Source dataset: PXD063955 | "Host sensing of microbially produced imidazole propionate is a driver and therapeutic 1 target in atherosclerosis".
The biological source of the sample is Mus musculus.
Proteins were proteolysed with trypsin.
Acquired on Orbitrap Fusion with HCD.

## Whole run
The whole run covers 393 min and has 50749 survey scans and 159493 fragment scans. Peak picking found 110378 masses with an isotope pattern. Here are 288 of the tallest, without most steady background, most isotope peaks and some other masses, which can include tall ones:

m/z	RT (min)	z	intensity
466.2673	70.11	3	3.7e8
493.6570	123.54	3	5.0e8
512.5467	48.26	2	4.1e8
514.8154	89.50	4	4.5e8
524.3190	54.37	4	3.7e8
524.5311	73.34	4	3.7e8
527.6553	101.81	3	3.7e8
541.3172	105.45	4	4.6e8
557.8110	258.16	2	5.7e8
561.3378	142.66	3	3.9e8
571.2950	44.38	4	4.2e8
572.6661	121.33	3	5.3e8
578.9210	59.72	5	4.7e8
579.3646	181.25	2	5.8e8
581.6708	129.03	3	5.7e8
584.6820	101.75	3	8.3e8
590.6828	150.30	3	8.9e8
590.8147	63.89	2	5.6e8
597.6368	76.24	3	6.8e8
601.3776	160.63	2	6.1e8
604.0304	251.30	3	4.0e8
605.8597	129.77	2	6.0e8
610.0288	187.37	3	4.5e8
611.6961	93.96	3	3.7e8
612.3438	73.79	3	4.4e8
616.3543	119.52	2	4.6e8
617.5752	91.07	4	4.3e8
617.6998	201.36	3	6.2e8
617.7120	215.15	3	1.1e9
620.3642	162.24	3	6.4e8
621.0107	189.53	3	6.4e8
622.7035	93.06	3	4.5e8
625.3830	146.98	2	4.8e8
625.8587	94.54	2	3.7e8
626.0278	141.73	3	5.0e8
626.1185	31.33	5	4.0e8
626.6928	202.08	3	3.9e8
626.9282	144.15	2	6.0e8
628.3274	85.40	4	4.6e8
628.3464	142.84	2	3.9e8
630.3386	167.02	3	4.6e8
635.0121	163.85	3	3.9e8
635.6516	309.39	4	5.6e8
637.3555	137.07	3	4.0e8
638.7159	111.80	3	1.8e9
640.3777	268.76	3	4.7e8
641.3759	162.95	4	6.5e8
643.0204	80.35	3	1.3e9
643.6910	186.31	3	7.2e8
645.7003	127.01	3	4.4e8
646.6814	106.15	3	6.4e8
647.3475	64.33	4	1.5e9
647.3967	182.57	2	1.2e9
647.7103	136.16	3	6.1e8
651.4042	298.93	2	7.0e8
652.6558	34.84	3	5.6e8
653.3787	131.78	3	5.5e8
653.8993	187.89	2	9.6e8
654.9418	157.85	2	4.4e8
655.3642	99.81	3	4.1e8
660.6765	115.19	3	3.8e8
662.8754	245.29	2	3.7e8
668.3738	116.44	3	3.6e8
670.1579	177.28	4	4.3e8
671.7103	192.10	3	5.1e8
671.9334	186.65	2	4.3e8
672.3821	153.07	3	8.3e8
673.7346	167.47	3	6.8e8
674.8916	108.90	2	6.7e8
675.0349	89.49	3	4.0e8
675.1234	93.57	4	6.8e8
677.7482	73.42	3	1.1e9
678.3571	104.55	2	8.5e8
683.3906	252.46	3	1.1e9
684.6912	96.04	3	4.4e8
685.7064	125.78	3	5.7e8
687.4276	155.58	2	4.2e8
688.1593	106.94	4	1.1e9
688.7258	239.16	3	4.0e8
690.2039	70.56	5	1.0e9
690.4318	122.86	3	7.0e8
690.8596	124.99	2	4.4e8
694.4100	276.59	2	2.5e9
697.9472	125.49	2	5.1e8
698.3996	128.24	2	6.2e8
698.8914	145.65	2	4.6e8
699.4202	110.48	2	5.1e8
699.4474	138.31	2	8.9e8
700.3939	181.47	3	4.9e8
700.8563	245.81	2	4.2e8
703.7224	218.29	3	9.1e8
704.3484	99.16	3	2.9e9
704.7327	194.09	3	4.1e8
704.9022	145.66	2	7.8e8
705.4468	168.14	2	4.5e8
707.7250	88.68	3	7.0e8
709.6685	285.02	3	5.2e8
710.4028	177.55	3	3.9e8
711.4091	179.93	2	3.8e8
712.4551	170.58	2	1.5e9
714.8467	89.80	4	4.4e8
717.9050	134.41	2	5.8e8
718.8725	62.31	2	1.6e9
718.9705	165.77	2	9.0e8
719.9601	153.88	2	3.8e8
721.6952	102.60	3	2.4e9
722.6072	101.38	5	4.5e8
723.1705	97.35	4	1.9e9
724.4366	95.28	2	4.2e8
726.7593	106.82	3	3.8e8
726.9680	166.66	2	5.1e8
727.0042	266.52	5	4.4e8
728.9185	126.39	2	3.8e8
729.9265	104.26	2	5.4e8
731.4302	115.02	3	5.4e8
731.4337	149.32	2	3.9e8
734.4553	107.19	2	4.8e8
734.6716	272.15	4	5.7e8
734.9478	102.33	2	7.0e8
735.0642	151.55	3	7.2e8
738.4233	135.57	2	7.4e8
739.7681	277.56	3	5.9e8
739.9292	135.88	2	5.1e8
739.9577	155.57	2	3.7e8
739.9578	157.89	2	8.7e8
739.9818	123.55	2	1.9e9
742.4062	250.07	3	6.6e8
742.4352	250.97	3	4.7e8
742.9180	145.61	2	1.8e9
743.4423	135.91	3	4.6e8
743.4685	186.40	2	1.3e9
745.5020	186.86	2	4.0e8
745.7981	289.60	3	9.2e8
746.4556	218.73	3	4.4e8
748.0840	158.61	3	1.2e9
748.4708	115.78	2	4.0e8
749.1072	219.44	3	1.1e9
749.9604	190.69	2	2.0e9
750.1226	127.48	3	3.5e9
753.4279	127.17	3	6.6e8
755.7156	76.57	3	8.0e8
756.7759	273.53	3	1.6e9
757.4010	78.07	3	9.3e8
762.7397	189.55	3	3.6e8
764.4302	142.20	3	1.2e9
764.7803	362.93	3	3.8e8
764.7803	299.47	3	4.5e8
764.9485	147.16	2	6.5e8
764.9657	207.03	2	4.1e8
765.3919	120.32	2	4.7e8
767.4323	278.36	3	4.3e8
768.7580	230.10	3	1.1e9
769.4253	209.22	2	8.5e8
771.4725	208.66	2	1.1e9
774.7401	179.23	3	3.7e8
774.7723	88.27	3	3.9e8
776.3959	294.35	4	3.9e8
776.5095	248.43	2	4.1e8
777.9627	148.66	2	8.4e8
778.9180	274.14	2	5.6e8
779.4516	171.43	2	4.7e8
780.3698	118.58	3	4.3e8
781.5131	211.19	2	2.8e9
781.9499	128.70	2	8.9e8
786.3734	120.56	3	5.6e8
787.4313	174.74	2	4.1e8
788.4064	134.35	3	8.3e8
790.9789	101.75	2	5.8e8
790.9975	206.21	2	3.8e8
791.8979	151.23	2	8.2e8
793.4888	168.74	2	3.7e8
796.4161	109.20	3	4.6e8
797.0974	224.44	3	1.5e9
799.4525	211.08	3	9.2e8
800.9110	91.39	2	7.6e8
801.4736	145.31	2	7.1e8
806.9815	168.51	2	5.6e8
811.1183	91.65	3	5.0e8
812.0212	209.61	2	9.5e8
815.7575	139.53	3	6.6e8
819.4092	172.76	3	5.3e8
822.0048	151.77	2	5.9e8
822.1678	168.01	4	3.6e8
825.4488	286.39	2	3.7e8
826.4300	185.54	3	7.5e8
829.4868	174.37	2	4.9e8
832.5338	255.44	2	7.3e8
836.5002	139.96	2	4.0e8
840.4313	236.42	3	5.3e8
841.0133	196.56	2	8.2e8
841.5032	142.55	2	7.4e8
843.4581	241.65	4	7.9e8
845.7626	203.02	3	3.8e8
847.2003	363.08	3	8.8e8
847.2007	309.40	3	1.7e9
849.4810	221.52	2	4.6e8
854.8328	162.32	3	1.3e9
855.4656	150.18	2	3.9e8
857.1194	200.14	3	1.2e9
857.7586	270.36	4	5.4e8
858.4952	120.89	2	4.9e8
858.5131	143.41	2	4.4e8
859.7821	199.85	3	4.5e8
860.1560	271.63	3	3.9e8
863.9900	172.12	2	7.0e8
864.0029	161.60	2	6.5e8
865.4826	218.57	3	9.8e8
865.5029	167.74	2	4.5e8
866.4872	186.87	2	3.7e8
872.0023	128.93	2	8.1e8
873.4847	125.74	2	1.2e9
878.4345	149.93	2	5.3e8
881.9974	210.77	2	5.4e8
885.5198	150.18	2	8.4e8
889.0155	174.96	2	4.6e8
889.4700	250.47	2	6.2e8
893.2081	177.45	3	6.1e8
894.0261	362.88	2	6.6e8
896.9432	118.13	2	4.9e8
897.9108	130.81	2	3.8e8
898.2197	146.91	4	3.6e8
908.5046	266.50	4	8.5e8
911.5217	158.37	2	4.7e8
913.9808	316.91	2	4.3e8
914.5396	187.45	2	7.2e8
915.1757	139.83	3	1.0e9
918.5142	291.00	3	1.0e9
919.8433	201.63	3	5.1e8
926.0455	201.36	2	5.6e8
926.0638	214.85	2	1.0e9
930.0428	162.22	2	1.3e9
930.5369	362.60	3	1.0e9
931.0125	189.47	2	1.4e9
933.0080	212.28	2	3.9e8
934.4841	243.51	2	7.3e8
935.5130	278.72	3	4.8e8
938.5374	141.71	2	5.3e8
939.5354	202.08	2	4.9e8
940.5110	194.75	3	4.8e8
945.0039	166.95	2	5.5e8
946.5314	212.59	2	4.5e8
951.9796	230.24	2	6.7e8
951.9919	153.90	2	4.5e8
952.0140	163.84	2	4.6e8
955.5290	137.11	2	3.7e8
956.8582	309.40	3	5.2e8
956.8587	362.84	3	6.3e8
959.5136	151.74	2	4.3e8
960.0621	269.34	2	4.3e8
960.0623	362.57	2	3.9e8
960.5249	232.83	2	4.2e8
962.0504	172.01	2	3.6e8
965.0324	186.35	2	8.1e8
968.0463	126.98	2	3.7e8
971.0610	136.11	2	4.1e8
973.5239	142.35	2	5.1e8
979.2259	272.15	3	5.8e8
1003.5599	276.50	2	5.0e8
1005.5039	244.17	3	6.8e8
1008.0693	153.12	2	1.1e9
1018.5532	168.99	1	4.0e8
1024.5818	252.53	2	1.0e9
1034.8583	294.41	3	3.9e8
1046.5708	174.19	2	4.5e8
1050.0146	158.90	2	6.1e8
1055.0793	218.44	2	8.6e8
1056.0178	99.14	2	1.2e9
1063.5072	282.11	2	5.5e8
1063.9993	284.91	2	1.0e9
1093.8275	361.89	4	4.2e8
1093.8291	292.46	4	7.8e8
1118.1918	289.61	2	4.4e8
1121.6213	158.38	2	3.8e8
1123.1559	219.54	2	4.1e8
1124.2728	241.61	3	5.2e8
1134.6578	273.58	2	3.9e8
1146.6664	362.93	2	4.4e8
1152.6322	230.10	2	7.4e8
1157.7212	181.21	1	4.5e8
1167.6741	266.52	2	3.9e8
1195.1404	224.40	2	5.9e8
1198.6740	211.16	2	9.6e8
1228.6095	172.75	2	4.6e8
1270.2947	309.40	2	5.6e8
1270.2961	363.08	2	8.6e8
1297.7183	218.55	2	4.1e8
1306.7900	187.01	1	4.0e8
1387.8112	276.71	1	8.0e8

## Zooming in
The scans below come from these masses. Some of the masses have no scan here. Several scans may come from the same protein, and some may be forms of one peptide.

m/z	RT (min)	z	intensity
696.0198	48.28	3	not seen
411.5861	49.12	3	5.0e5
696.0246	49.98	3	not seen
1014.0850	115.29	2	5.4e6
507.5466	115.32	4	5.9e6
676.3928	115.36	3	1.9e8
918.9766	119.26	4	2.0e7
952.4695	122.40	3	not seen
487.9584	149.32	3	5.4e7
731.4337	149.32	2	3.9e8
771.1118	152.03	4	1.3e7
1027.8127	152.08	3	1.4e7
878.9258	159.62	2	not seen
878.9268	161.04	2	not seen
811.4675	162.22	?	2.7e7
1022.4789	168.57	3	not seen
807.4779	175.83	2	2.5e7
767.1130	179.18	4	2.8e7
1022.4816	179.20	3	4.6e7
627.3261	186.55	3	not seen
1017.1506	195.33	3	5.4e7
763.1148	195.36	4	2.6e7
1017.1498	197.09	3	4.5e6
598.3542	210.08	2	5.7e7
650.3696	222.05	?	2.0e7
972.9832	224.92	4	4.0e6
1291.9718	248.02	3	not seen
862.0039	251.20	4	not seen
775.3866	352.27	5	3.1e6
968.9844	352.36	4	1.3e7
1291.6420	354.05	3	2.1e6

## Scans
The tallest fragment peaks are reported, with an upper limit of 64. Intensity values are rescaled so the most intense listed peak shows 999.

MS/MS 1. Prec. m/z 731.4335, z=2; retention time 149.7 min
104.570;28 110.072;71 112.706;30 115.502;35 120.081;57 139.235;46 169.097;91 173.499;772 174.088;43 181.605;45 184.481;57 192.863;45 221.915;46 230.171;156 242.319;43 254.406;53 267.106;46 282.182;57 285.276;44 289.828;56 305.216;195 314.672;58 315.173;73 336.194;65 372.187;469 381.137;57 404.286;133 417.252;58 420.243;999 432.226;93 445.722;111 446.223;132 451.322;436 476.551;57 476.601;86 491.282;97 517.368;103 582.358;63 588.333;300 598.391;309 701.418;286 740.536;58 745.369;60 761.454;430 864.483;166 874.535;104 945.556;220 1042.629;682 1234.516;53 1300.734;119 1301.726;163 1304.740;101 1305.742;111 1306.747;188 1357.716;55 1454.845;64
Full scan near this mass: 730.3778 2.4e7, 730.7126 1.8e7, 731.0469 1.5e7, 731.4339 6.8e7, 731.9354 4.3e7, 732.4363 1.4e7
First choice: (+304.21)-DPAIYFK(+304.21) (0.99)
What each peak is: 120.081: immonium F | 169.097: PA internal | 282.182: PAI internal | 305.216: tag ion | 420.243: b1 | 451.322: y1 | 588.333: b3 | 598.391: y2 | 701.418: b4 | 761.454: y3 | 864.483: b5 | 874.535: y4 | 1042.629: y6

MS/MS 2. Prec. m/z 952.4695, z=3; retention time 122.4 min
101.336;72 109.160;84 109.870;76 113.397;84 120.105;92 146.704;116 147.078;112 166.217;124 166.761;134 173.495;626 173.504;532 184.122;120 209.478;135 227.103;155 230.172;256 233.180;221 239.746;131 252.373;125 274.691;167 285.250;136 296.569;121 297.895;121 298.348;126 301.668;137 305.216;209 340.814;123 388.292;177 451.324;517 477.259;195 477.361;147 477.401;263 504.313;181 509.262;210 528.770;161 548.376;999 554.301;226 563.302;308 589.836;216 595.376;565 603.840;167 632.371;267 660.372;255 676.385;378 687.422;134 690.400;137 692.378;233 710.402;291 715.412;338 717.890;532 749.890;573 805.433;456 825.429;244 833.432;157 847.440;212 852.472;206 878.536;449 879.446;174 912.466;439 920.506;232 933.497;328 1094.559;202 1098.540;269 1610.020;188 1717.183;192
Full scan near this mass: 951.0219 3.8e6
First choice: (+304.21)-AQQM(+15.99)HTGPVLDVC(+57.02)WSDDGSK(+304.21) (0.99)
What each peak is: 305.216: tag ion | 451.324: y1 | 504.313: b2 | 509.262: b6²⁺ | 528.770: b7-H2O²⁺ | 595.376: y3 | 632.371: b3 | 692.378: b10²⁺ | 710.402: y4 | 715.412: b4-CH4SO | 749.890: b11²⁺ | 825.429: y5 | 852.472: b5-CH4SO | 879.446: b13²⁺ | 912.466: y6 | 1098.540: y7

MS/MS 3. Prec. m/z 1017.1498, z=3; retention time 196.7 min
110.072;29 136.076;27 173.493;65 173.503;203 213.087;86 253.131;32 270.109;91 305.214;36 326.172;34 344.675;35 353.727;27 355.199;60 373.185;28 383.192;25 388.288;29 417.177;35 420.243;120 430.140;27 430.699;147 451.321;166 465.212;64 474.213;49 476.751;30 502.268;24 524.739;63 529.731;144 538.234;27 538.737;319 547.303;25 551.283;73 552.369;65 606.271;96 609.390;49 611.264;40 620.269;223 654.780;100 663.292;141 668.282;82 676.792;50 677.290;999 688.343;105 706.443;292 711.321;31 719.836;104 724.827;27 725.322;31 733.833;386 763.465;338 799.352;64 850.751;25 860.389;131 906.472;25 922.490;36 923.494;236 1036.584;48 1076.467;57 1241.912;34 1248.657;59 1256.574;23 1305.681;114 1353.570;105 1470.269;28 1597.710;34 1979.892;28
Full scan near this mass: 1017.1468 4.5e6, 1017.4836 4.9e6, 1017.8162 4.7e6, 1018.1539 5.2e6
First choice: (+304.21)-DMHGDSEYNIMFGPDIC(+57.02)GPGTK(+304.21) (0.99)
What each peak is: 110.072: immonium H | 136.076: immonium Y | 213.087: PD internal | 270.109: GPD internal | 305.214: tag ion | 326.172: PDI internal | 344.675: b3²⁺ | 353.727: y4²⁺ | 373.185: b4²⁺ | 383.192: GPDI internal | 417.177: FGPD internal | 420.243: b1 | 430.699: b5²⁺ | 451.321: y1 | 465.212: b6-H2O²⁺ | 474.213: b6²⁺ | 529.731: b7-H2O²⁺ | 538.737: b7²⁺ | 551.283: b2 | 552.369: y2 | 609.390: y3 | 611.264: b8-H2O²⁺ | 620.269: b8²⁺ | 668.282: b9-H2O²⁺ | 677.290: b9²⁺ | 688.343: b3 | 706.443: y4 | 724.827: b10-H2O²⁺ | 725.322: b10-NH3²⁺ | 733.833: b10²⁺ | 763.465: y5 | 799.352: b11²⁺ | 860.389: b5 | 906.472: y6-NH3 | 923.494: y6 | 1036.584: y7 | 1076.467: b7 | 1248.657: y9 | 1305.681: y10 | 1353.570: b9 | 1597.710: b11

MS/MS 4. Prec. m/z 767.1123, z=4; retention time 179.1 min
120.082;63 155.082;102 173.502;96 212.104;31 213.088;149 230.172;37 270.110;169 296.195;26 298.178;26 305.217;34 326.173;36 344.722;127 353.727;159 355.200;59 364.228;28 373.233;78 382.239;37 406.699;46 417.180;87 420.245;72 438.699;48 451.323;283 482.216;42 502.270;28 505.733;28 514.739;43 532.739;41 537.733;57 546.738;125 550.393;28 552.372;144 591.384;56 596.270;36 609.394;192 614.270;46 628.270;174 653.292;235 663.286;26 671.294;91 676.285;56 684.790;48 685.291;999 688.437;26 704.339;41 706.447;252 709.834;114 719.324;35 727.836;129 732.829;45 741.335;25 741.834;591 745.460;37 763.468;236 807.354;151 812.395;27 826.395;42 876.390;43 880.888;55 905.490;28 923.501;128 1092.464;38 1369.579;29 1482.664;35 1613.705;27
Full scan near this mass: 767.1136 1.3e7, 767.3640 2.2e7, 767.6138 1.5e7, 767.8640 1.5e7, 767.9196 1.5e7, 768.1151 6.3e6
Compared with scan 3, the neutral mass is about 15.99 Da heavier. The peaks in common include scan 3's b1, y1, y2, y3, y4, y4²⁺, y5 and y6. Moved by the same mass, divided by the ion's charge: that scan's b3 to 704.339, b5 to 876.390, b5²⁺ to 438.699, b6²⁺ to 482.216, b7 to 1092.464.
First choice: (+304.21)-DM(+15.99)HGDSEYNIMFGPDIC(+57.02)GPGTK(+304.21) (0.99)
What each peak is: 120.082: immonium F | 155.082: GP internal | 212.104: GPG internal | 213.088: PD internal | 270.110: GPD internal | 296.195: y3-H2O²⁺ | 305.217: tag ion | 326.173: PDI internal | 344.722: y4-H2O²⁺ | 353.727: y4²⁺ | 373.233: y5-H2O²⁺ | 382.239: y5²⁺ | 417.180: FGPD internal | 420.245: b1 | 438.699: b5²⁺ | 451.323: y1 | 482.216: b6²⁺ | 537.733: b7-H2O²⁺ | 546.738: b7²⁺ | 552.372: y2 | 591.384: y3-H2O | 609.394: y3 | 628.270: b8²⁺ | 676.285: b9-H2O²⁺ | 685.291: b9²⁺ | 688.437: y4-H2O | 704.339: b3 | 706.447: y4 | 732.829: b10-H2O²⁺ | 741.834: b10²⁺ | 745.460: y5-H2O | 763.468: y5 | 807.354: b11²⁺ | 812.395: b5-CH4SO | 876.390: b5 | 880.888: b12²⁺ | 905.490: y6-H2O | 923.501: y6 | 1092.464: b7 | 1369.579: b9 | 1482.664: b10 | 1613.705: b11

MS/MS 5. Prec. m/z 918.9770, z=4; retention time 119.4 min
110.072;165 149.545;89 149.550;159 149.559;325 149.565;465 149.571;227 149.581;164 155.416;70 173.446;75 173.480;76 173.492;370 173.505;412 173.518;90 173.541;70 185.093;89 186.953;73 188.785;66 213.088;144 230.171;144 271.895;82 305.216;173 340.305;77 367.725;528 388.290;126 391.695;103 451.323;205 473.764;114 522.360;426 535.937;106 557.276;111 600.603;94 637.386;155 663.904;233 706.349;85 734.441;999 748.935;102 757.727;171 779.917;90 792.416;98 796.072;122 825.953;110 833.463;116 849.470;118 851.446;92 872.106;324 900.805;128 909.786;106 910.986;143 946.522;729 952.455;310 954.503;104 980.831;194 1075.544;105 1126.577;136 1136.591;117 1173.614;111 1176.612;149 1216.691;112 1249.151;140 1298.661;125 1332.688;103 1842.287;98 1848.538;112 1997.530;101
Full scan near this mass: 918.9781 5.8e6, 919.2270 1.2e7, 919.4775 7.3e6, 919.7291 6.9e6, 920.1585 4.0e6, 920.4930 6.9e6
First choice: IDDPTDSK(+304.21)PEDWDK(+304.21)PEHIPDPDAK(+304.21) (0.90)
What each peak is: 110.072: immonium H | 305.216: tag ion | 367.725: y4²⁺ | 451.323: y1 | 473.764: y6²⁺ | 522.360: y2 | 637.386: y3 | 734.441: y4 | 849.470: y5 | 872.106: b17³⁺ | 946.522: y6 | 1075.544: PEDWDK(+304.21) internal | 1176.612: b8 | 1249.151: y16²⁺ | 1298.661: b17-H2O²⁺

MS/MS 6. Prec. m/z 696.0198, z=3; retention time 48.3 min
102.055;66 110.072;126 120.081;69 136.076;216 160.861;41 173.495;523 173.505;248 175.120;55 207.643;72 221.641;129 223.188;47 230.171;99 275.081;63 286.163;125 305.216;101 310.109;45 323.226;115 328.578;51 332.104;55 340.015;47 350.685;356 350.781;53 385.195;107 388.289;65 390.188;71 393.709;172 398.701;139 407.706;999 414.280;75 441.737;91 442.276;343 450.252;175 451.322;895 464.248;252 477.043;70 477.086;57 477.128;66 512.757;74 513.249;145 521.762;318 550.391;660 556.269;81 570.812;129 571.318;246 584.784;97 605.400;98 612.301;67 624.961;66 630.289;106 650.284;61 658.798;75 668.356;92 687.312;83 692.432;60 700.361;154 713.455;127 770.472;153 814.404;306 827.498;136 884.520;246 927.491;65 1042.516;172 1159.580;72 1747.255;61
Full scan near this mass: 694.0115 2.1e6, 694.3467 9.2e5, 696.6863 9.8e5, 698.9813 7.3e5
First choice: (+304.21)-HEQ(+0.98)NIDC(+57.02)GGGYVK(+304.21) (0.98)
What each peak is: 102.055: immonium E | 110.072: immonium H | 136.076: immonium Y | 221.641: b1²⁺ | 275.081: C(+57.02)GG internal | 286.163: b2²⁺ | 305.216: tag ion | 332.104: C(+57.02)GGG internal | 350.685: b3²⁺ | 398.701: b4-H2O²⁺ | 407.706: b4²⁺ | 414.280: a1 | 442.276: b1 | 451.322: y1 | 464.248: b5²⁺ | 512.757: b6-H2O²⁺ | 513.249: b6-NH3²⁺ | 521.762: b6²⁺ | 550.391: y2 | 571.318: b2 | 630.289: b8²⁺ | 650.284: b9-NH3²⁺ | 658.798: b9²⁺ | 687.312: b10²⁺ | 700.361: b3 | 713.455: y3 | 770.472: y4 | 814.404: b4 | 827.498: y5 | 884.520: y6 | 927.491: b5 | 1042.516: b6 | 1159.580: y8

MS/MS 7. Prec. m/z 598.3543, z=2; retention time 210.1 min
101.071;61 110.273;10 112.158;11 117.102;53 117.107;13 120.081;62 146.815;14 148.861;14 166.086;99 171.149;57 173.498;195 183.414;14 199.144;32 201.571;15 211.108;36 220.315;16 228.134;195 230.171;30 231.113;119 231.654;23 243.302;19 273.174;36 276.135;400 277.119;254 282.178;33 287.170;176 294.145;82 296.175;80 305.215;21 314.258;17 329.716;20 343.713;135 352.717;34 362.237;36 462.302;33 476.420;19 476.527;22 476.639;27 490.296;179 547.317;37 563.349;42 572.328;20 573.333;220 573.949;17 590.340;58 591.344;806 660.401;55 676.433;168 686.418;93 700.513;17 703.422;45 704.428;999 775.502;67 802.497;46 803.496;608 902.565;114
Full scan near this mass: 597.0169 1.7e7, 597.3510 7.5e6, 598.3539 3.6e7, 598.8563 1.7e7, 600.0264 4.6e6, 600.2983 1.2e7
First choice: (+304.21)-GQTLVVQF (0.99)
What each peak is: 101.071: immonium Q | 120.081: immonium F | 166.086: y1 | 171.149: VV-CO internal | 199.144: VV internal | 228.134: VQ internal | 276.135: y2-H2O | 277.119: y2-NH3 | 294.145: y2 | 305.215: tag ion | 362.237: b1 | 462.302: a2 | 490.296: b2 | 563.349: a3 | 573.333: b3-H2O | 591.344: b3 | 676.433: a4 | 686.418: b4-H2O | 704.428: b4 | 775.502: a5 | 803.496: b5 | 902.565: b6

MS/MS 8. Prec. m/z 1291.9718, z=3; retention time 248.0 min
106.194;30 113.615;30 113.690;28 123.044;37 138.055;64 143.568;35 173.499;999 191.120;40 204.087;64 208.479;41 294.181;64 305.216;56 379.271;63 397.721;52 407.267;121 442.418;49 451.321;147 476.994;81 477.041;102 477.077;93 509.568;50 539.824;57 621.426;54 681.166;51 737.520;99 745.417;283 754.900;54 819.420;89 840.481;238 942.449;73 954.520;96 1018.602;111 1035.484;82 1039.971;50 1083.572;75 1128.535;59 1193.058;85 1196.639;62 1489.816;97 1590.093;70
First choice: (+304.21)-K(+304.21)PEDWDEEMDGEWEPPVIQ(+0.98)NPEYK(+304.21) (0.95); or (+304.21)-K(+304.21)PEDWDEEMDGEWEPPVIQN(+0.98)PEYK(+304.21) (0.05)
Localization is not certain.
What each peak is for the leading candidate: 294.181: PPV internal | 305.216: tag ion | 407.267: PPVI internal | 451.321: y1 | 539.824: b4²⁺ | 737.520: b1 | 745.417: y10²⁺ | 754.900: b7²⁺ | 819.420: b8²⁺ | 840.481: y4 | 942.449: b10²⁺ | 954.520: y5 | 1035.484: b12²⁺ | 1083.572: y6 | 1128.535: b13²⁺ | 1193.058: b14²⁺ | 1196.639: y7 | 1489.816: y10

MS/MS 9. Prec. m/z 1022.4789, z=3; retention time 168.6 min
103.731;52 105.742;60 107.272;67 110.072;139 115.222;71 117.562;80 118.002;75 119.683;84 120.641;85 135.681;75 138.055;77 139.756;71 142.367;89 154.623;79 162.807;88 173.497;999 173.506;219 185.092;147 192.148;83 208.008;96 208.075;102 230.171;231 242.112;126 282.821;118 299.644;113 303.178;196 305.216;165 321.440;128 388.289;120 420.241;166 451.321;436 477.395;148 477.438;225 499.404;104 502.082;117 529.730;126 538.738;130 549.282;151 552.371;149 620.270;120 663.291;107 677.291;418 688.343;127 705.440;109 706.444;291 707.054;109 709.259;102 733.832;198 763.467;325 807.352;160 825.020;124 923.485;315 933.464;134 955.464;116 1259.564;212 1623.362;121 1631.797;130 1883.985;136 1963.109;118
Same neutral mass as scan 4, in a different charge state, but 11 min earlier. A modification may sit on another residue here, which would move the fragments between the two sites. Recurring here: scan 4's b1, b11²⁺, y1, y2, y4 and y5.
First choice: (+304.21)-DMHGDSEYNIM(+15.99)FGPDIC(+57.02)GPGTK(+304.21) (0.99)
What each peak is: 110.072: immonium H | 305.216: tag ion | 420.241: b1 | 451.321: y1 | 529.730: b7-H2O²⁺ | 538.738: b7²⁺ | 552.371: y2 | 620.270: b8²⁺ | 677.291: b9²⁺ | 688.343: b3 | 706.444: y4 | 733.832: b10²⁺ | 763.467: y5 | 807.352: b11²⁺

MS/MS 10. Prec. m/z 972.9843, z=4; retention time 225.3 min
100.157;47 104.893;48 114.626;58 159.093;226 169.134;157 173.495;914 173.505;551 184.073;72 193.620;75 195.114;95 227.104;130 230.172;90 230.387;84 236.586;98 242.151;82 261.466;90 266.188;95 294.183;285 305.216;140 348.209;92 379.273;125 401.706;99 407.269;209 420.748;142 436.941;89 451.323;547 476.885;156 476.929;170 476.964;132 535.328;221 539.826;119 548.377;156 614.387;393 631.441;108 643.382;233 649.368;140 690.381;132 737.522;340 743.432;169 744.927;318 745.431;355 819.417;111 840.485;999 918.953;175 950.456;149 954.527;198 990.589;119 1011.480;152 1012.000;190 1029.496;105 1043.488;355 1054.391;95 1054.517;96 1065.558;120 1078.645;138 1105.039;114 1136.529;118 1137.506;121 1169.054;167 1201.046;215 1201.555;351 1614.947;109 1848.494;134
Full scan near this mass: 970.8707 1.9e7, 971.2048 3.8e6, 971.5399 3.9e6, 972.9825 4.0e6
Compared with scan 8, the neutral mass is about 15.01 Da heavier. Shared peaks include that scan's b1, b4²⁺, b8²⁺, y1, y4 and y5.
First choice: (+304.21)-K(+304.21)PEDWDEEM(+15.99)DGEWEPPVIQNPEYK(+304.21) (0.99)
What each peak is: 159.093: immonium W | 294.183: PPV internal | 305.216: tag ion | 407.269: PPVI internal | 420.748: y4²⁺ | 451.323: y1 | 535.328: PPVIQ internal | 539.826: b4²⁺ | 614.387: y2 | 649.368: PPVIQN internal | 690.381: b6²⁺ | 737.522: b1 | 743.432: y3 | 744.927: y10²⁺ | 745.431: y10²⁺+i | 819.417: b8²⁺ | 840.485: y4 | 950.456: b10²⁺ | 954.527: y5 | 1043.488: b12²⁺ | 1065.558: y6-NH3 | 1078.645: b4 | 1136.529: b13²⁺ | 1201.046: b14²⁺ | 1201.555: b14²⁺+i

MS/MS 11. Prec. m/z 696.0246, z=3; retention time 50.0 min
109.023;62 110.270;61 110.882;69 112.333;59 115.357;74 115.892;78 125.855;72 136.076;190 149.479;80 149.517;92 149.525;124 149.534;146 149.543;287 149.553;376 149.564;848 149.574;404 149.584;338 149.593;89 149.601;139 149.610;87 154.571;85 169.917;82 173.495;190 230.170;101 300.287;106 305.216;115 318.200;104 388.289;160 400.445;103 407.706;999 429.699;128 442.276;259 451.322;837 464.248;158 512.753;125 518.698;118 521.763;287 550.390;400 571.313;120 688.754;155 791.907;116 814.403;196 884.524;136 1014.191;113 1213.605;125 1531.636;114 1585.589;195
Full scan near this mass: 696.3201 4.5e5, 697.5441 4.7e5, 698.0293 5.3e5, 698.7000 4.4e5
The same precursor as scan 6, but 2 min later. A modification may sit on another residue here, which would move the fragments between the two sites. Recurring here: scan 6's b2, b4, b4²⁺, b5²⁺, b6²⁺, y1, y2 and y6.
First choice: (+304.21)-HEQN(+0.98)IDC(+57.02)GGGYVK(+304.21) (0.75); or (+304.21)-HEQ(+0.98)NIDC(+57.02)GGGYVK(+304.21) (0.20)
Localization is not certain.
What each peak is for the leading candidate: 136.076: immonium Y | 305.216: tag ion | 407.706: b4²⁺ | 442.276: b1 | 451.322: y1 | 464.248: b5²⁺ | 512.753: b6-H2O²⁺ | 521.763: b6²⁺ | 550.390: y2 | 571.313: b2 | 814.403: b4 | 884.524: y6

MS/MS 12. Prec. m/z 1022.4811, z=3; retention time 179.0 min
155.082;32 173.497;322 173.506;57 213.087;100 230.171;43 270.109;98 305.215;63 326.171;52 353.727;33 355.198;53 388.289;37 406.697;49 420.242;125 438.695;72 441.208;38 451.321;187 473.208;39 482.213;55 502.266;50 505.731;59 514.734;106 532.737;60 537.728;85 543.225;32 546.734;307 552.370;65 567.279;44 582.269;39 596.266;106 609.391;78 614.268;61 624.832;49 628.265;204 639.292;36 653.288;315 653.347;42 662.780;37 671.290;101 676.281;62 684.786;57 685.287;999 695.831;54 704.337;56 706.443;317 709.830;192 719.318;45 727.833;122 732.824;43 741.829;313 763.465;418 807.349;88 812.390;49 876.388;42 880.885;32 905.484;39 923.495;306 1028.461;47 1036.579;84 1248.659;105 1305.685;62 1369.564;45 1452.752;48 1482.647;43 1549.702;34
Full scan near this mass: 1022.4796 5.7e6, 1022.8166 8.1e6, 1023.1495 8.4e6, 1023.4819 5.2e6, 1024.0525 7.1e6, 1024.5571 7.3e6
The same neutral mass as scan 4, in a different charge state and at about the same time. Recurring here: scan 4's b12²⁺, y1, y2, y3, y4, y4²⁺, y5 and y6.
First choice: (+304.21)-DM(+15.99)HGDSEYNIMFGPDIC(+57.02)GPGTK(+304.21) (0.99)
What each peak is: 155.082: GP internal | 213.087: PD internal | 270.109: GPD internal | 305.215: tag ion | 326.171: PDI internal | 353.727: y4²⁺ | 420.242: b1 | 438.695: b5²⁺ | 451.321: y1 | 473.208: b6-H2O²⁺ | 482.213: b6²⁺ | 537.728: b7-H2O²⁺ | 543.225: PDIC(+57.02)G internal | 546.734: b7²⁺ | 552.370: y2 | 567.279: b2 | 609.391: y3 | 624.832: y9²⁺ | 628.265: b8²⁺ | 653.347: y10²⁺ | 676.281: b9-H2O²⁺ | 685.287: b9²⁺ | 704.337: b3 | 706.443: y4 | 732.824: b10-H2O²⁺ | 741.829: b10²⁺ | 763.465: y5 | 807.349: b11²⁺ | 812.390: b5-CH4SO | 876.388: b5 | 880.885: b12²⁺ | 905.484: y6-H2O | 923.495: y6 | 1028.461: b7-CH4SO | 1036.579: y7 | 1248.659: y9 | 1305.685: y10 | 1369.564: b9 | 1452.752: y11 | 1482.647: b10 | 1549.702: b11-CH4SO

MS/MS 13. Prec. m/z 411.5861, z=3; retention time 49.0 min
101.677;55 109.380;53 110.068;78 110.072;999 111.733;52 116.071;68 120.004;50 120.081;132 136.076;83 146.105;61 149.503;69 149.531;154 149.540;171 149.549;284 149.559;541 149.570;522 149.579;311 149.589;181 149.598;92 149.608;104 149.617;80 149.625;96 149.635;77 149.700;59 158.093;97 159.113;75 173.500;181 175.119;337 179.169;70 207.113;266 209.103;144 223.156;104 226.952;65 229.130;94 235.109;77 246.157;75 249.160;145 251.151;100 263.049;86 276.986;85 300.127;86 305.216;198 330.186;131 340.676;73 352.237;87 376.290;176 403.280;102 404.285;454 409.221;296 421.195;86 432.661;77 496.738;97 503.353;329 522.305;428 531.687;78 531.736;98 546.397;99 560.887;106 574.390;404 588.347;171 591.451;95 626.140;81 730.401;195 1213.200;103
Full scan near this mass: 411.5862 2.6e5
First choice: (+304.21)-VVAHLYAR (0.99)
What each peak is: 110.072: immonium H | 136.076: immonium Y | 158.093: y1-NH3 | 175.119: y1 | 207.113: YA-CO internal | 209.103: AH internal | 223.156: HL-CO internal | 229.130: y2-NH3 | 235.109: YA internal | 246.157: y2 | 251.151: HL internal | 305.216: tag ion | 330.186: y5²⁺ | 376.290: a1 | 404.285: b1 | 409.221: y3 | 503.353: b2 | 522.305: y4 | 546.397: a3 | 574.390: b3 | 730.401: y6

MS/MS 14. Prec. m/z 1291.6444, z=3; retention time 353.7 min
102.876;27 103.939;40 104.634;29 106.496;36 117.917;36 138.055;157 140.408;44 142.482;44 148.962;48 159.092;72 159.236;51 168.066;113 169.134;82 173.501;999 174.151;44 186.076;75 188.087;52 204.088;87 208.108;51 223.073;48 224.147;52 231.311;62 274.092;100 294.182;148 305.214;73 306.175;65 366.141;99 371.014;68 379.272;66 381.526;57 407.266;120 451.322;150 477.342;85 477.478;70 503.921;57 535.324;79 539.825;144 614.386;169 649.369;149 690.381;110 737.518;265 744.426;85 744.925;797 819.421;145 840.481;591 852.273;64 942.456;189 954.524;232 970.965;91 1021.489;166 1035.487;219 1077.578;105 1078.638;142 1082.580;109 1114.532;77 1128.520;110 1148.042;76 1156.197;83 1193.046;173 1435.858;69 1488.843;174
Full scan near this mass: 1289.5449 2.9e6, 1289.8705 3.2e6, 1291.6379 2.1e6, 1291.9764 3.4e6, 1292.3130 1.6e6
Relative to scan 8, the neutral mass is about 0.98 Da lighter. Shared peaks include scan 8's b8²⁺, b10²⁺, b12²⁺, b13²⁺, b14²⁺, y1, y4 and y5. Shifted by that mass, divided by the ion's charge: scan 8's y6 to 1082.580, y10 to 1488.843, y10²⁺ to 744.925.
First choice: (+304.21)-K(+304.21)PEDWDEEMDGEWEPPVIQNPEYK(+304.21) (0.99)
What each peak is: 159.092: immonium W | 294.182: PPV internal | 305.214: tag ion | 407.266: PPVI internal | 451.322: y1 | 535.324: PPVIQ internal | 539.825: b4²⁺ | 614.386: y2 | 649.369: PPVIQN internal | 690.381: b6²⁺ | 737.518: b1 | 744.925: y10²⁺ | 819.421: b8²⁺ | 840.481: y4 | 942.456: b10²⁺ | 954.524: y5 | 970.965: b11²⁺ | 1035.487: b12²⁺ | 1078.638: b4 | 1082.580: y6 | 1128.520: b13²⁺ | 1193.046: b14²⁺ | 1488.843: y10

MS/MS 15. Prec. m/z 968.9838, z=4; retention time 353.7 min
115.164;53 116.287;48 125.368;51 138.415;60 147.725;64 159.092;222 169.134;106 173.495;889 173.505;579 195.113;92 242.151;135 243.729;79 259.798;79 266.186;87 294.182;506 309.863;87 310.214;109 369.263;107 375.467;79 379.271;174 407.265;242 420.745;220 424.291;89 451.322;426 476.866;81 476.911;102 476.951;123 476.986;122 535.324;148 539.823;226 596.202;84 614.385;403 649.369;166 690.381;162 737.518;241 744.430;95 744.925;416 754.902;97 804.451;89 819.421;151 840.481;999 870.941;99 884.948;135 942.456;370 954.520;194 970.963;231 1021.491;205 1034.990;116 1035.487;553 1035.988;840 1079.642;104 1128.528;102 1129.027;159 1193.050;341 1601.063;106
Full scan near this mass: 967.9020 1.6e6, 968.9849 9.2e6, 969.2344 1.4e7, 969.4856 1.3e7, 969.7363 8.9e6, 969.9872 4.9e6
The same neutral mass as scan 14, in a different charge state and at about the same time. Shared peaks include scan 14's b12²⁺, b13²⁺, b14²⁺, y1, y2, y4, y5 and y10²⁺.
First choice: (+304.21)-K(+304.21)PEDWDEEMDGEWEPPVIQNPEYK(+304.21) (0.99)
What each peak is: 159.092: immonium W | 195.113: PP internal | 242.151: IQ internal | 294.182: PPV internal | 310.214: PVI internal | 369.263: b1²⁺ | 407.265: PPVI internal | 420.745: y4²⁺ | 451.322: y1 | 535.324: PPVIQ internal | 539.823: b4²⁺ | 614.385: y2 | 649.369: PPVIQN internal | 690.381: b6²⁺ | 737.518: b1 | 744.925: y10²⁺ | 754.902: b7²⁺ | 819.421: b8²⁺ | 840.481: y4 | 884.948: b9²⁺ | 942.456: b10²⁺ | 954.520: y5 | 970.963: b11²⁺ | 1035.487: b12²⁺ | 1035.988: b12²⁺+i | 1128.528: b13²⁺ | 1129.027: b13²⁺+i | 1193.050: b14²⁺

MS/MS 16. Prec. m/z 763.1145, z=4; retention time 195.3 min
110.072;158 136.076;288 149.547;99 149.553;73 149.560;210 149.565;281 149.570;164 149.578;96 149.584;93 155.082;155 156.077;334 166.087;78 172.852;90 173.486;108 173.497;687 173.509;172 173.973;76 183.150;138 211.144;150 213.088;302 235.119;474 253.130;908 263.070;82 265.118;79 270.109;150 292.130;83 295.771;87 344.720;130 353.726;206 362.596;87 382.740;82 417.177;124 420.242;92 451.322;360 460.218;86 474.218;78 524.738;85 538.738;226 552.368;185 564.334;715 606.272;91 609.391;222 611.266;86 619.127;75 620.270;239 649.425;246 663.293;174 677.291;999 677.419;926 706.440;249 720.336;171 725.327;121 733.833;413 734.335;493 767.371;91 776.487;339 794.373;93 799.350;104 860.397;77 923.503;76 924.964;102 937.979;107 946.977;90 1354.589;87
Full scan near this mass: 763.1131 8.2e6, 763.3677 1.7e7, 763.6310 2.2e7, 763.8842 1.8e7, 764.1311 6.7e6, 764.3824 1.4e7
Same neutral mass as scan 3, at another charge. Recurring here: that scan's b10²⁺, b11²⁺, y1, y2, y3, y4, y4²⁺ and y6.
First choice: (+304.21)-DMHGDSEYNIMFGPDIC(+57.02)GPGTK(+304.21) (0.99)
What each peak is: 110.072: immonium H | 136.076: immonium Y | 270.109: GPD internal | 344.720: y4-H2O²⁺ | 353.726: y4²⁺ | 417.177: FGPD internal | 420.242: b1 | 451.322: y1 | 474.218: b6²⁺ | 538.738: b7²⁺ | 552.368: y2 | 609.391: y3 | 611.266: b8-H2O²⁺ | 620.270: b8²⁺ | 677.291: b9²⁺ | 706.440: y4 | 725.327: b10-NH3²⁺ | 733.833: b10²⁺ | 734.335: b10²⁺+i | 799.350: b11²⁺ | 860.397: b5 | 923.503: y6

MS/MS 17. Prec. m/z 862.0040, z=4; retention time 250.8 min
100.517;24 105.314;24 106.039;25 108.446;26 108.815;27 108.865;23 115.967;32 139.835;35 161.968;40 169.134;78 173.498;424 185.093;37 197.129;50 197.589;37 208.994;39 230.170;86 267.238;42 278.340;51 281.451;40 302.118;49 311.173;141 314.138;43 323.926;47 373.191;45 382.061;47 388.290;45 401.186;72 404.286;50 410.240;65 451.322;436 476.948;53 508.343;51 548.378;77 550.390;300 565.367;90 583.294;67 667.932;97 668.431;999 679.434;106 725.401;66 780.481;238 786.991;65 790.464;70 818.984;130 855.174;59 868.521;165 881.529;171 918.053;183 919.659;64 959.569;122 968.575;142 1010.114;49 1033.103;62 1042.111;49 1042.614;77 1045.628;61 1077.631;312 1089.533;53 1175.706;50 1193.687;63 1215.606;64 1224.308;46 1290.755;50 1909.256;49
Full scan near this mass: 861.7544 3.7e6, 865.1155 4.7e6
First choice: no reliable match
A peptide near this m/z would explain some peaks: (+304.21)-VETGVLK(+304.21)PGM(+15.99)VVTFAPVNVTTEVK(+304.21)/4 at m/z 861.76, with 451.322: y1 | 550.390: y2 | 679.434: y3 | 780.481: y4 | 790.464: b5 | 881.529: y5 | 1290.755: y9

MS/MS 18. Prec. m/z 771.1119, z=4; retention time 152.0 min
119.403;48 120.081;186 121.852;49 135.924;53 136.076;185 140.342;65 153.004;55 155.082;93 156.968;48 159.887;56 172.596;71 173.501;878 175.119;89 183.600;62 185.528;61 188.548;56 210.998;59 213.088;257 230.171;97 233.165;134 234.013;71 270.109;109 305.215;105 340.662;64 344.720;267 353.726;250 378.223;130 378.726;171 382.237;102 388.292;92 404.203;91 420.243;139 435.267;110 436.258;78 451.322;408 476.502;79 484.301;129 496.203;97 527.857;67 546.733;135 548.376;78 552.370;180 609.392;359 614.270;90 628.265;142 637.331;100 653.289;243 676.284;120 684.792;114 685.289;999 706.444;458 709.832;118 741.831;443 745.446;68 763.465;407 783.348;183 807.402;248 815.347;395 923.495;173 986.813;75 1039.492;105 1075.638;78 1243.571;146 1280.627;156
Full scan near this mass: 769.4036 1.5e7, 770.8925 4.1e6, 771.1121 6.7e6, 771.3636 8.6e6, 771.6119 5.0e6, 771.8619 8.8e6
Relative to scan 12, the neutral mass is about 16.00 Da heavier. Recurring here: that scan's b10²⁺, y1, y2, y3, y4, y4²⁺, y5 and y6. Shifted by that mass, divided by the ion's charge: scan 12's b11²⁺ to 815.347.
First choice: (+304.21)-DM(+15.99)HGDSEYNIM(+15.99)FGPDIC(+57.02)GPGTK(+304.21) (0.99)
What each peak is: 120.081: immonium F | 136.076: immonium Y | 155.082: GP internal | 213.088: PD internal | 270.109: GPD internal | 305.215: tag ion | 344.720: y4-H2O²⁺ | 353.726: y4²⁺ | 382.237: y5²⁺ | 420.243: b1 | 451.322: y1 | 546.733: b7²⁺ | 552.370: y2 | 609.392: y3 | 628.265: b8²⁺ | 676.284: b9-H2O²⁺ | 685.289: b9²⁺ | 706.444: y4 | 741.831: b10²⁺ | 763.465: y5 | 815.347: b11²⁺ | 923.495: y6

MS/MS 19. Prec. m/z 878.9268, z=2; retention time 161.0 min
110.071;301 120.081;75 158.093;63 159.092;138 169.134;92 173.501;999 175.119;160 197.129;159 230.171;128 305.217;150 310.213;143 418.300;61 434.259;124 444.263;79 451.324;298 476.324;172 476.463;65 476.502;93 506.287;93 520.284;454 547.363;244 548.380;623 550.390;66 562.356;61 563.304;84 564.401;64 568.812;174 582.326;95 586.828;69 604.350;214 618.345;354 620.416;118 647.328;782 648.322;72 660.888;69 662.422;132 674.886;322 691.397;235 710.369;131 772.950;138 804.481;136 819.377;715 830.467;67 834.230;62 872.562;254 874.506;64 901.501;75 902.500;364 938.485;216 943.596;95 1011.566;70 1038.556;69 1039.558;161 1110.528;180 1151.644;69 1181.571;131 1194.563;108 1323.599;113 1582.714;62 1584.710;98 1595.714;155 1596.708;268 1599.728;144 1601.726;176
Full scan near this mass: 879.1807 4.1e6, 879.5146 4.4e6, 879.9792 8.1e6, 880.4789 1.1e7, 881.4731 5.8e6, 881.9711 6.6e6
First choice: (+304.21)-EQ(+0.98)FLDGDAWTNR (0.99)
What each peak is: 120.081: immonium F | 158.093: y1-NH3 | 159.092: immonium W | 175.119: y1 | 305.217: tag ion | 434.259: b1 | 563.304: b2 | 647.328: y5 | 710.369: b3 | 819.377: y7 | 938.485: b5 | 1110.528: b7 | 1181.571: b8 | 1194.563: y10 | 1323.599: y11

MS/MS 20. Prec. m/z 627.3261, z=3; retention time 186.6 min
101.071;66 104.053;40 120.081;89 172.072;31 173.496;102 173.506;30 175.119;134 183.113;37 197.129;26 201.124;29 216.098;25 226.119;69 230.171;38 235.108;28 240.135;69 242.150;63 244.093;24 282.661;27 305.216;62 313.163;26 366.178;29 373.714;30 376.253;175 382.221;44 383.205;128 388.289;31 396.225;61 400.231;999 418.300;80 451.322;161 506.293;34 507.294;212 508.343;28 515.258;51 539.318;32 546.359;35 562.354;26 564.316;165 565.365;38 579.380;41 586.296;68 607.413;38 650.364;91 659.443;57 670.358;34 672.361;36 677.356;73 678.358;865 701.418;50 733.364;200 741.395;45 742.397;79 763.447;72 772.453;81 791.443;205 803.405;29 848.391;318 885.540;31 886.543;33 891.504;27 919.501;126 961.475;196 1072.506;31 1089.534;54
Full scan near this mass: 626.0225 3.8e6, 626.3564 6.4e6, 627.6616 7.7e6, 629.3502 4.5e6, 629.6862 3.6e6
First choice: (+304.21)-AMGNLQIDFADPQR (0.99)
What each peak is: 101.071: immonium Q | 104.053: immonium M | 120.081: immonium F | 172.072: GN internal | 175.119: y1 | 226.119: PQ internal | 242.150: LQ internal | 305.216: tag ion | 376.253: b1 | 382.221: y3-H2O | 383.205: y3-NH3 | 400.231: y3 | 507.294: b2 | 515.258: y4 | 564.316: b3 | 586.296: y5 | 650.364: a4 | 678.358: b4 | 733.364: y6 | 763.447: a5 | 791.443: b5 | 848.391: y7 | 891.504: a6 | 919.501: b6 | 961.475: y8 | 1072.506: y9-NH3 | 1089.534: y9

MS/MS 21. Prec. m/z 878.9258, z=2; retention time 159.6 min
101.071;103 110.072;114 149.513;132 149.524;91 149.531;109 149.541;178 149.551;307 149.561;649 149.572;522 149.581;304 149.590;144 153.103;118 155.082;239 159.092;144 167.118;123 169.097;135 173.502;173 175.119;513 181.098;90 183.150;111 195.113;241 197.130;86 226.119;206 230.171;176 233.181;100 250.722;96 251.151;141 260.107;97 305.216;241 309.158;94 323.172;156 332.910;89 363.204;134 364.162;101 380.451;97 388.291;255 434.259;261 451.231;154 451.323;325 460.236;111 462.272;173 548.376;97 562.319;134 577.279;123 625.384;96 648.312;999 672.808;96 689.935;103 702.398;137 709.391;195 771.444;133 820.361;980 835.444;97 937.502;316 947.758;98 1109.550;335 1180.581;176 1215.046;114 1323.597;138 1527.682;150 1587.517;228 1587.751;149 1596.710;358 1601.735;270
The same precursor as scan 19. A modification may sit on another residue here, which would move the fragments between the two sites. Recurring here: scan 19's b1, y1 and y11.
First choice: (+304.21)-EQFLDGDAWTN(+0.98)R (0.98)
What each peak is: 101.071: immonium Q | 159.092: immonium W | 175.119: y1 | 305.216: tag ion | 434.259: b1 | 562.319: b2 | 577.279: y4 | 648.312: y5 | 709.391: b3 | 820.361: y7 | 937.502: b5 | 1109.550: b7 | 1180.581: b8 | 1323.597: y11

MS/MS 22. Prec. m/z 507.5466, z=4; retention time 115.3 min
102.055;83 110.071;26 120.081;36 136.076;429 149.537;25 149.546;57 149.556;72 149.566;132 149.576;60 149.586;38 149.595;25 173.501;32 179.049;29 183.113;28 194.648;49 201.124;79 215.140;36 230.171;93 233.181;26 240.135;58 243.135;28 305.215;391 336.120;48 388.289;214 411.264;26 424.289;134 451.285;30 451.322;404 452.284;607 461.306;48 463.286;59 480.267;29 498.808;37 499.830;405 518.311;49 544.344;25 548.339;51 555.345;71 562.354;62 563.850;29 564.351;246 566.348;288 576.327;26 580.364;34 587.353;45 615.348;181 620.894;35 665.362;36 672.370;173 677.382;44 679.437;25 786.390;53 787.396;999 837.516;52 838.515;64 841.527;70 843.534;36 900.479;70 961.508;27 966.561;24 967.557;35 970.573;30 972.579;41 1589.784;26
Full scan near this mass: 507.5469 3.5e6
First choice: (+304.21)-FYGDLEK(+304.21)DK(+304.21) (0.99)
What each peak is: 102.055: immonium E | 120.081: immonium F | 136.076: immonium Y | 215.140: LE-CO internal | 243.135: LE internal | 305.215: tag ion | 336.120: YGD internal | 424.289: a1 | 451.322: y1 | 452.284: b1 | 499.830: y3²⁺ | 544.344: EK(+304.21)-H2O internal | 548.339: y2-H2O | 555.345: y4-H2O²⁺ | 562.354: EK(+304.21) internal | 564.351: y4²⁺ | 566.348: y2 | 587.353: a2 | 615.348: b2 | 620.894: y5²⁺ | 672.370: b3 | 677.382: EK(+304.21)D internal | 787.396: b4 | 900.479: b5

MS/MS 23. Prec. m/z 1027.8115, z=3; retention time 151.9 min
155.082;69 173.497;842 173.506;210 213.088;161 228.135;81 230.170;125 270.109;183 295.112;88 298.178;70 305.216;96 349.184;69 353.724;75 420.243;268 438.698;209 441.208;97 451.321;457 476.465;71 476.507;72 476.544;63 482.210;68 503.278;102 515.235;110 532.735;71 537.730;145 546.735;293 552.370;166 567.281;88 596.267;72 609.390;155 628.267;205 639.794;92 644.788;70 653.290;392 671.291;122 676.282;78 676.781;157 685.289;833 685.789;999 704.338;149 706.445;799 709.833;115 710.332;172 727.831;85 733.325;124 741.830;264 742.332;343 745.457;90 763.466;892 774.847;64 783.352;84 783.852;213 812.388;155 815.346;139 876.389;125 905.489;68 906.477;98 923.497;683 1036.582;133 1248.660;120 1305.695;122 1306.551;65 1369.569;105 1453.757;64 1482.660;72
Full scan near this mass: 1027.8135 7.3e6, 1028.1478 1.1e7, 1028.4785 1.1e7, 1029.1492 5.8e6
The same neutral mass as scan 18, at another charge and at about the same time. Shared peaks include scan 18's b11²⁺, y1, y2, y3, y4, y4²⁺, y5 and y6.
First choice: (+304.21)-DM(+15.99)HGDSEYNIM(+15.99)FGPDIC(+57.02)GPGTK(+304.21) (0.99)
What each peak is: 155.082: GP internal | 213.088: PD internal | 228.135: NI internal | 270.109: GPD internal | 295.112: M(+15.99)F internal | 305.216: tag ion | 353.724: y4²⁺ | 420.243: b1 | 438.698: b5²⁺ | 451.321: y1 | 482.210: b6²⁺ | 503.278: b2-CH4SO | 537.730: b7-H2O²⁺ | 546.735: b7²⁺ | 552.370: y2 | 567.281: b2 | 609.390: y3 | 628.267: b8²⁺ | 676.282: b9-H2O²⁺ | 676.781: b9-NH3²⁺ | 685.289: b9²⁺ | 685.789: b9²⁺+i | 704.338: b3 | 706.445: y4 | 741.830: b10²⁺ | 742.332: b10²⁺+i | 745.457: y5-H2O | 763.466: y5 | 812.388: b5-CH4SO | 815.346: b11²⁺ | 876.389: b5 | 905.489: y6-H2O | 906.477: y6-NH3 | 923.497: y6 | 1036.582: y7 | 1248.660: y9 | 1305.695: y10 | 1369.569: b9 | 1482.660: b10

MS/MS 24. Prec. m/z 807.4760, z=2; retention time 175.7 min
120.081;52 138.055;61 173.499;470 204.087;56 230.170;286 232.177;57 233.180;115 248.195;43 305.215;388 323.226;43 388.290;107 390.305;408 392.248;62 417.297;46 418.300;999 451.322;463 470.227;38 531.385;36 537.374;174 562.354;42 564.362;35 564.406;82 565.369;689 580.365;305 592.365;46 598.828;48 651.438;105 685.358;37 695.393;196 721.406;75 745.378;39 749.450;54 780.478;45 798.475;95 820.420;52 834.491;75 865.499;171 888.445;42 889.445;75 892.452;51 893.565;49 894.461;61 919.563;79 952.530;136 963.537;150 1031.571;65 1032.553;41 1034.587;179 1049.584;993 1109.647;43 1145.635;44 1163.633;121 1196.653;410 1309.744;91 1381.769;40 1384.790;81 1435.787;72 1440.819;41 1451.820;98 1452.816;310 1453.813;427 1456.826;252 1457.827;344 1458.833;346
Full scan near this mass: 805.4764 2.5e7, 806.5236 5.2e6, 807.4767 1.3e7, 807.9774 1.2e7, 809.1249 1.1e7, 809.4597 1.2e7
First choice: (+304.21)-LFPSGLDQ(+0.98)K(+304.21) (0.99)
What each peak is: 120.081: immonium F | 305.215: tag ion | 390.305: a1 | 418.300: b1 | 451.322: y1 | 470.227: PSGLD internal | 537.374: a2 | 562.354: y2-H2O | 565.369: b2 | 580.365: y2 | 598.828: y8²⁺ | 695.393: y3 | 749.450: b4 | 798.475: prec-H2O²⁺ | 865.499: y5 | 919.563: b6 | 952.530: y6 | 1031.571: y7-H2O | 1032.553: y7-NH3 | 1034.587: b7 | 1049.584: y7 | 1163.633: b8 | 1196.653: y8

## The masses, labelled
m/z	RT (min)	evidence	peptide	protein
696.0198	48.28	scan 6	(+304.21)-HEQ(+0.98)NIDC(+57.02)GGGYVK(+304.21)	Calr
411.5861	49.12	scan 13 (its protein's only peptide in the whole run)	(+304.21)-VVAHLYAR	Nudt16l1 (rests on one peptide)
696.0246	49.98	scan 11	(+304.21)-HEQN(+0.98)IDC(+57.02)GGGYVK(+304.21) (site uncertain)	Calr
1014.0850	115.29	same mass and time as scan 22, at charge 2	(+304.21)-FYGDLEK(+304.21)DK(+304.21)	Calr
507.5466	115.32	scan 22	(+304.21)-FYGDLEK(+304.21)DK(+304.21)	Calr
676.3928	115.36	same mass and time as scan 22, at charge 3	(+304.21)-FYGDLEK(+304.21)DK(+304.21)	Calr
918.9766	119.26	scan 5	IDDPTDSK(+304.21)PEDWDK(+304.21)PEHIPDPDAK(+304.21)	Calr
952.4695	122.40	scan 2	(+304.21)-AQQM(+15.99)HTGPVLDVC(+57.02)WSDDGSK(+304.21)	Rae1
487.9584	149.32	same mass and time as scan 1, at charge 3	(+304.21)-DPAIYFK(+304.21)	Calr
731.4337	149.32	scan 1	(+304.21)-DPAIYFK(+304.21)	Calr
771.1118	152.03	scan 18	(+304.21)-DM(+15.99)HGDSEYNIM(+15.99)FGPDIC(+57.02)GPGTK(+304.21)	Calr
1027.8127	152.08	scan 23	(+304.21)-DM(+15.99)HGDSEYNIM(+15.99)FGPDIC(+57.02)GPGTK(+304.21)	Calr
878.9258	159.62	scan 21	(+304.21)-EQFLDGDAWTN(+0.98)R	Calr
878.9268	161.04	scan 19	(+304.21)-EQ(+0.98)FLDGDAWTNR	Calr
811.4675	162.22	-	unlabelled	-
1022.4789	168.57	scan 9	(+304.21)-DMHGDSEYNIM(+15.99)FGPDIC(+57.02)GPGTK(+304.21)	Calr
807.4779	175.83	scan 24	(+304.21)-LFPSGLDQ(+0.98)K(+304.21)	Calr
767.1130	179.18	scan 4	(+304.21)-DM(+15.99)HGDSEYNIMFGPDIC(+57.02)GPGTK(+304.21)	Calr
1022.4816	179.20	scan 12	(+304.21)-DM(+15.99)HGDSEYNIMFGPDIC(+57.02)GPGTK(+304.21)	Calr
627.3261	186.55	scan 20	(+304.21)-AMGNLQIDFADPQR	Gnai2
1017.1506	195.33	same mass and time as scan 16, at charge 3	(+304.21)-DMHGDSEYNIMFGPDIC(+57.02)GPGTK(+304.21)	Calr
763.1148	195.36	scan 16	(+304.21)-DMHGDSEYNIMFGPDIC(+57.02)GPGTK(+304.21)	Calr
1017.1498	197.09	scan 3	(+304.21)-DMHGDSEYNIMFGPDIC(+57.02)GPGTK(+304.21)	Calr
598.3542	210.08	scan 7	(+304.21)-GQTLVVQF	Calr
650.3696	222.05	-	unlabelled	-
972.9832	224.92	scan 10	(+304.21)-K(+304.21)PEDWDEEM(+15.99)DGEWEPPVIQNPEYK(+304.21)	Calr
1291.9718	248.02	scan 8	(+304.21)-K(+304.21)PEDWDEEMDGEWEPPVIQ(+0.98)NPEYK(+304.21) (site uncertain)	Calr
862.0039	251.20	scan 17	unlabelled	-
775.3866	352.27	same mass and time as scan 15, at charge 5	(+304.21)-K(+304.21)PEDWDEEMDGEWEPPVIQNPEYK(+304.21)	Calr
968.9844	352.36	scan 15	(+304.21)-K(+304.21)PEDWDEEMDGEWEPPVIQNPEYK(+304.21)	Calr
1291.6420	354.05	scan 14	(+304.21)-K(+304.21)PEDWDEEMDGEWEPPVIQNPEYK(+304.21)	Calr

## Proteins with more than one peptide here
- Scans 1, 3, 4, 5, 6, 7, 8, 9, 10, 11, 12, 14, 15, 16, 18, 19, 21, 22, 23 and 24: 9 peptides of Calreticulin (Calr, P14211). These scans cover residues 18-36, 56-64, 88-95, 99-142 and 225-272 of its 416 residues.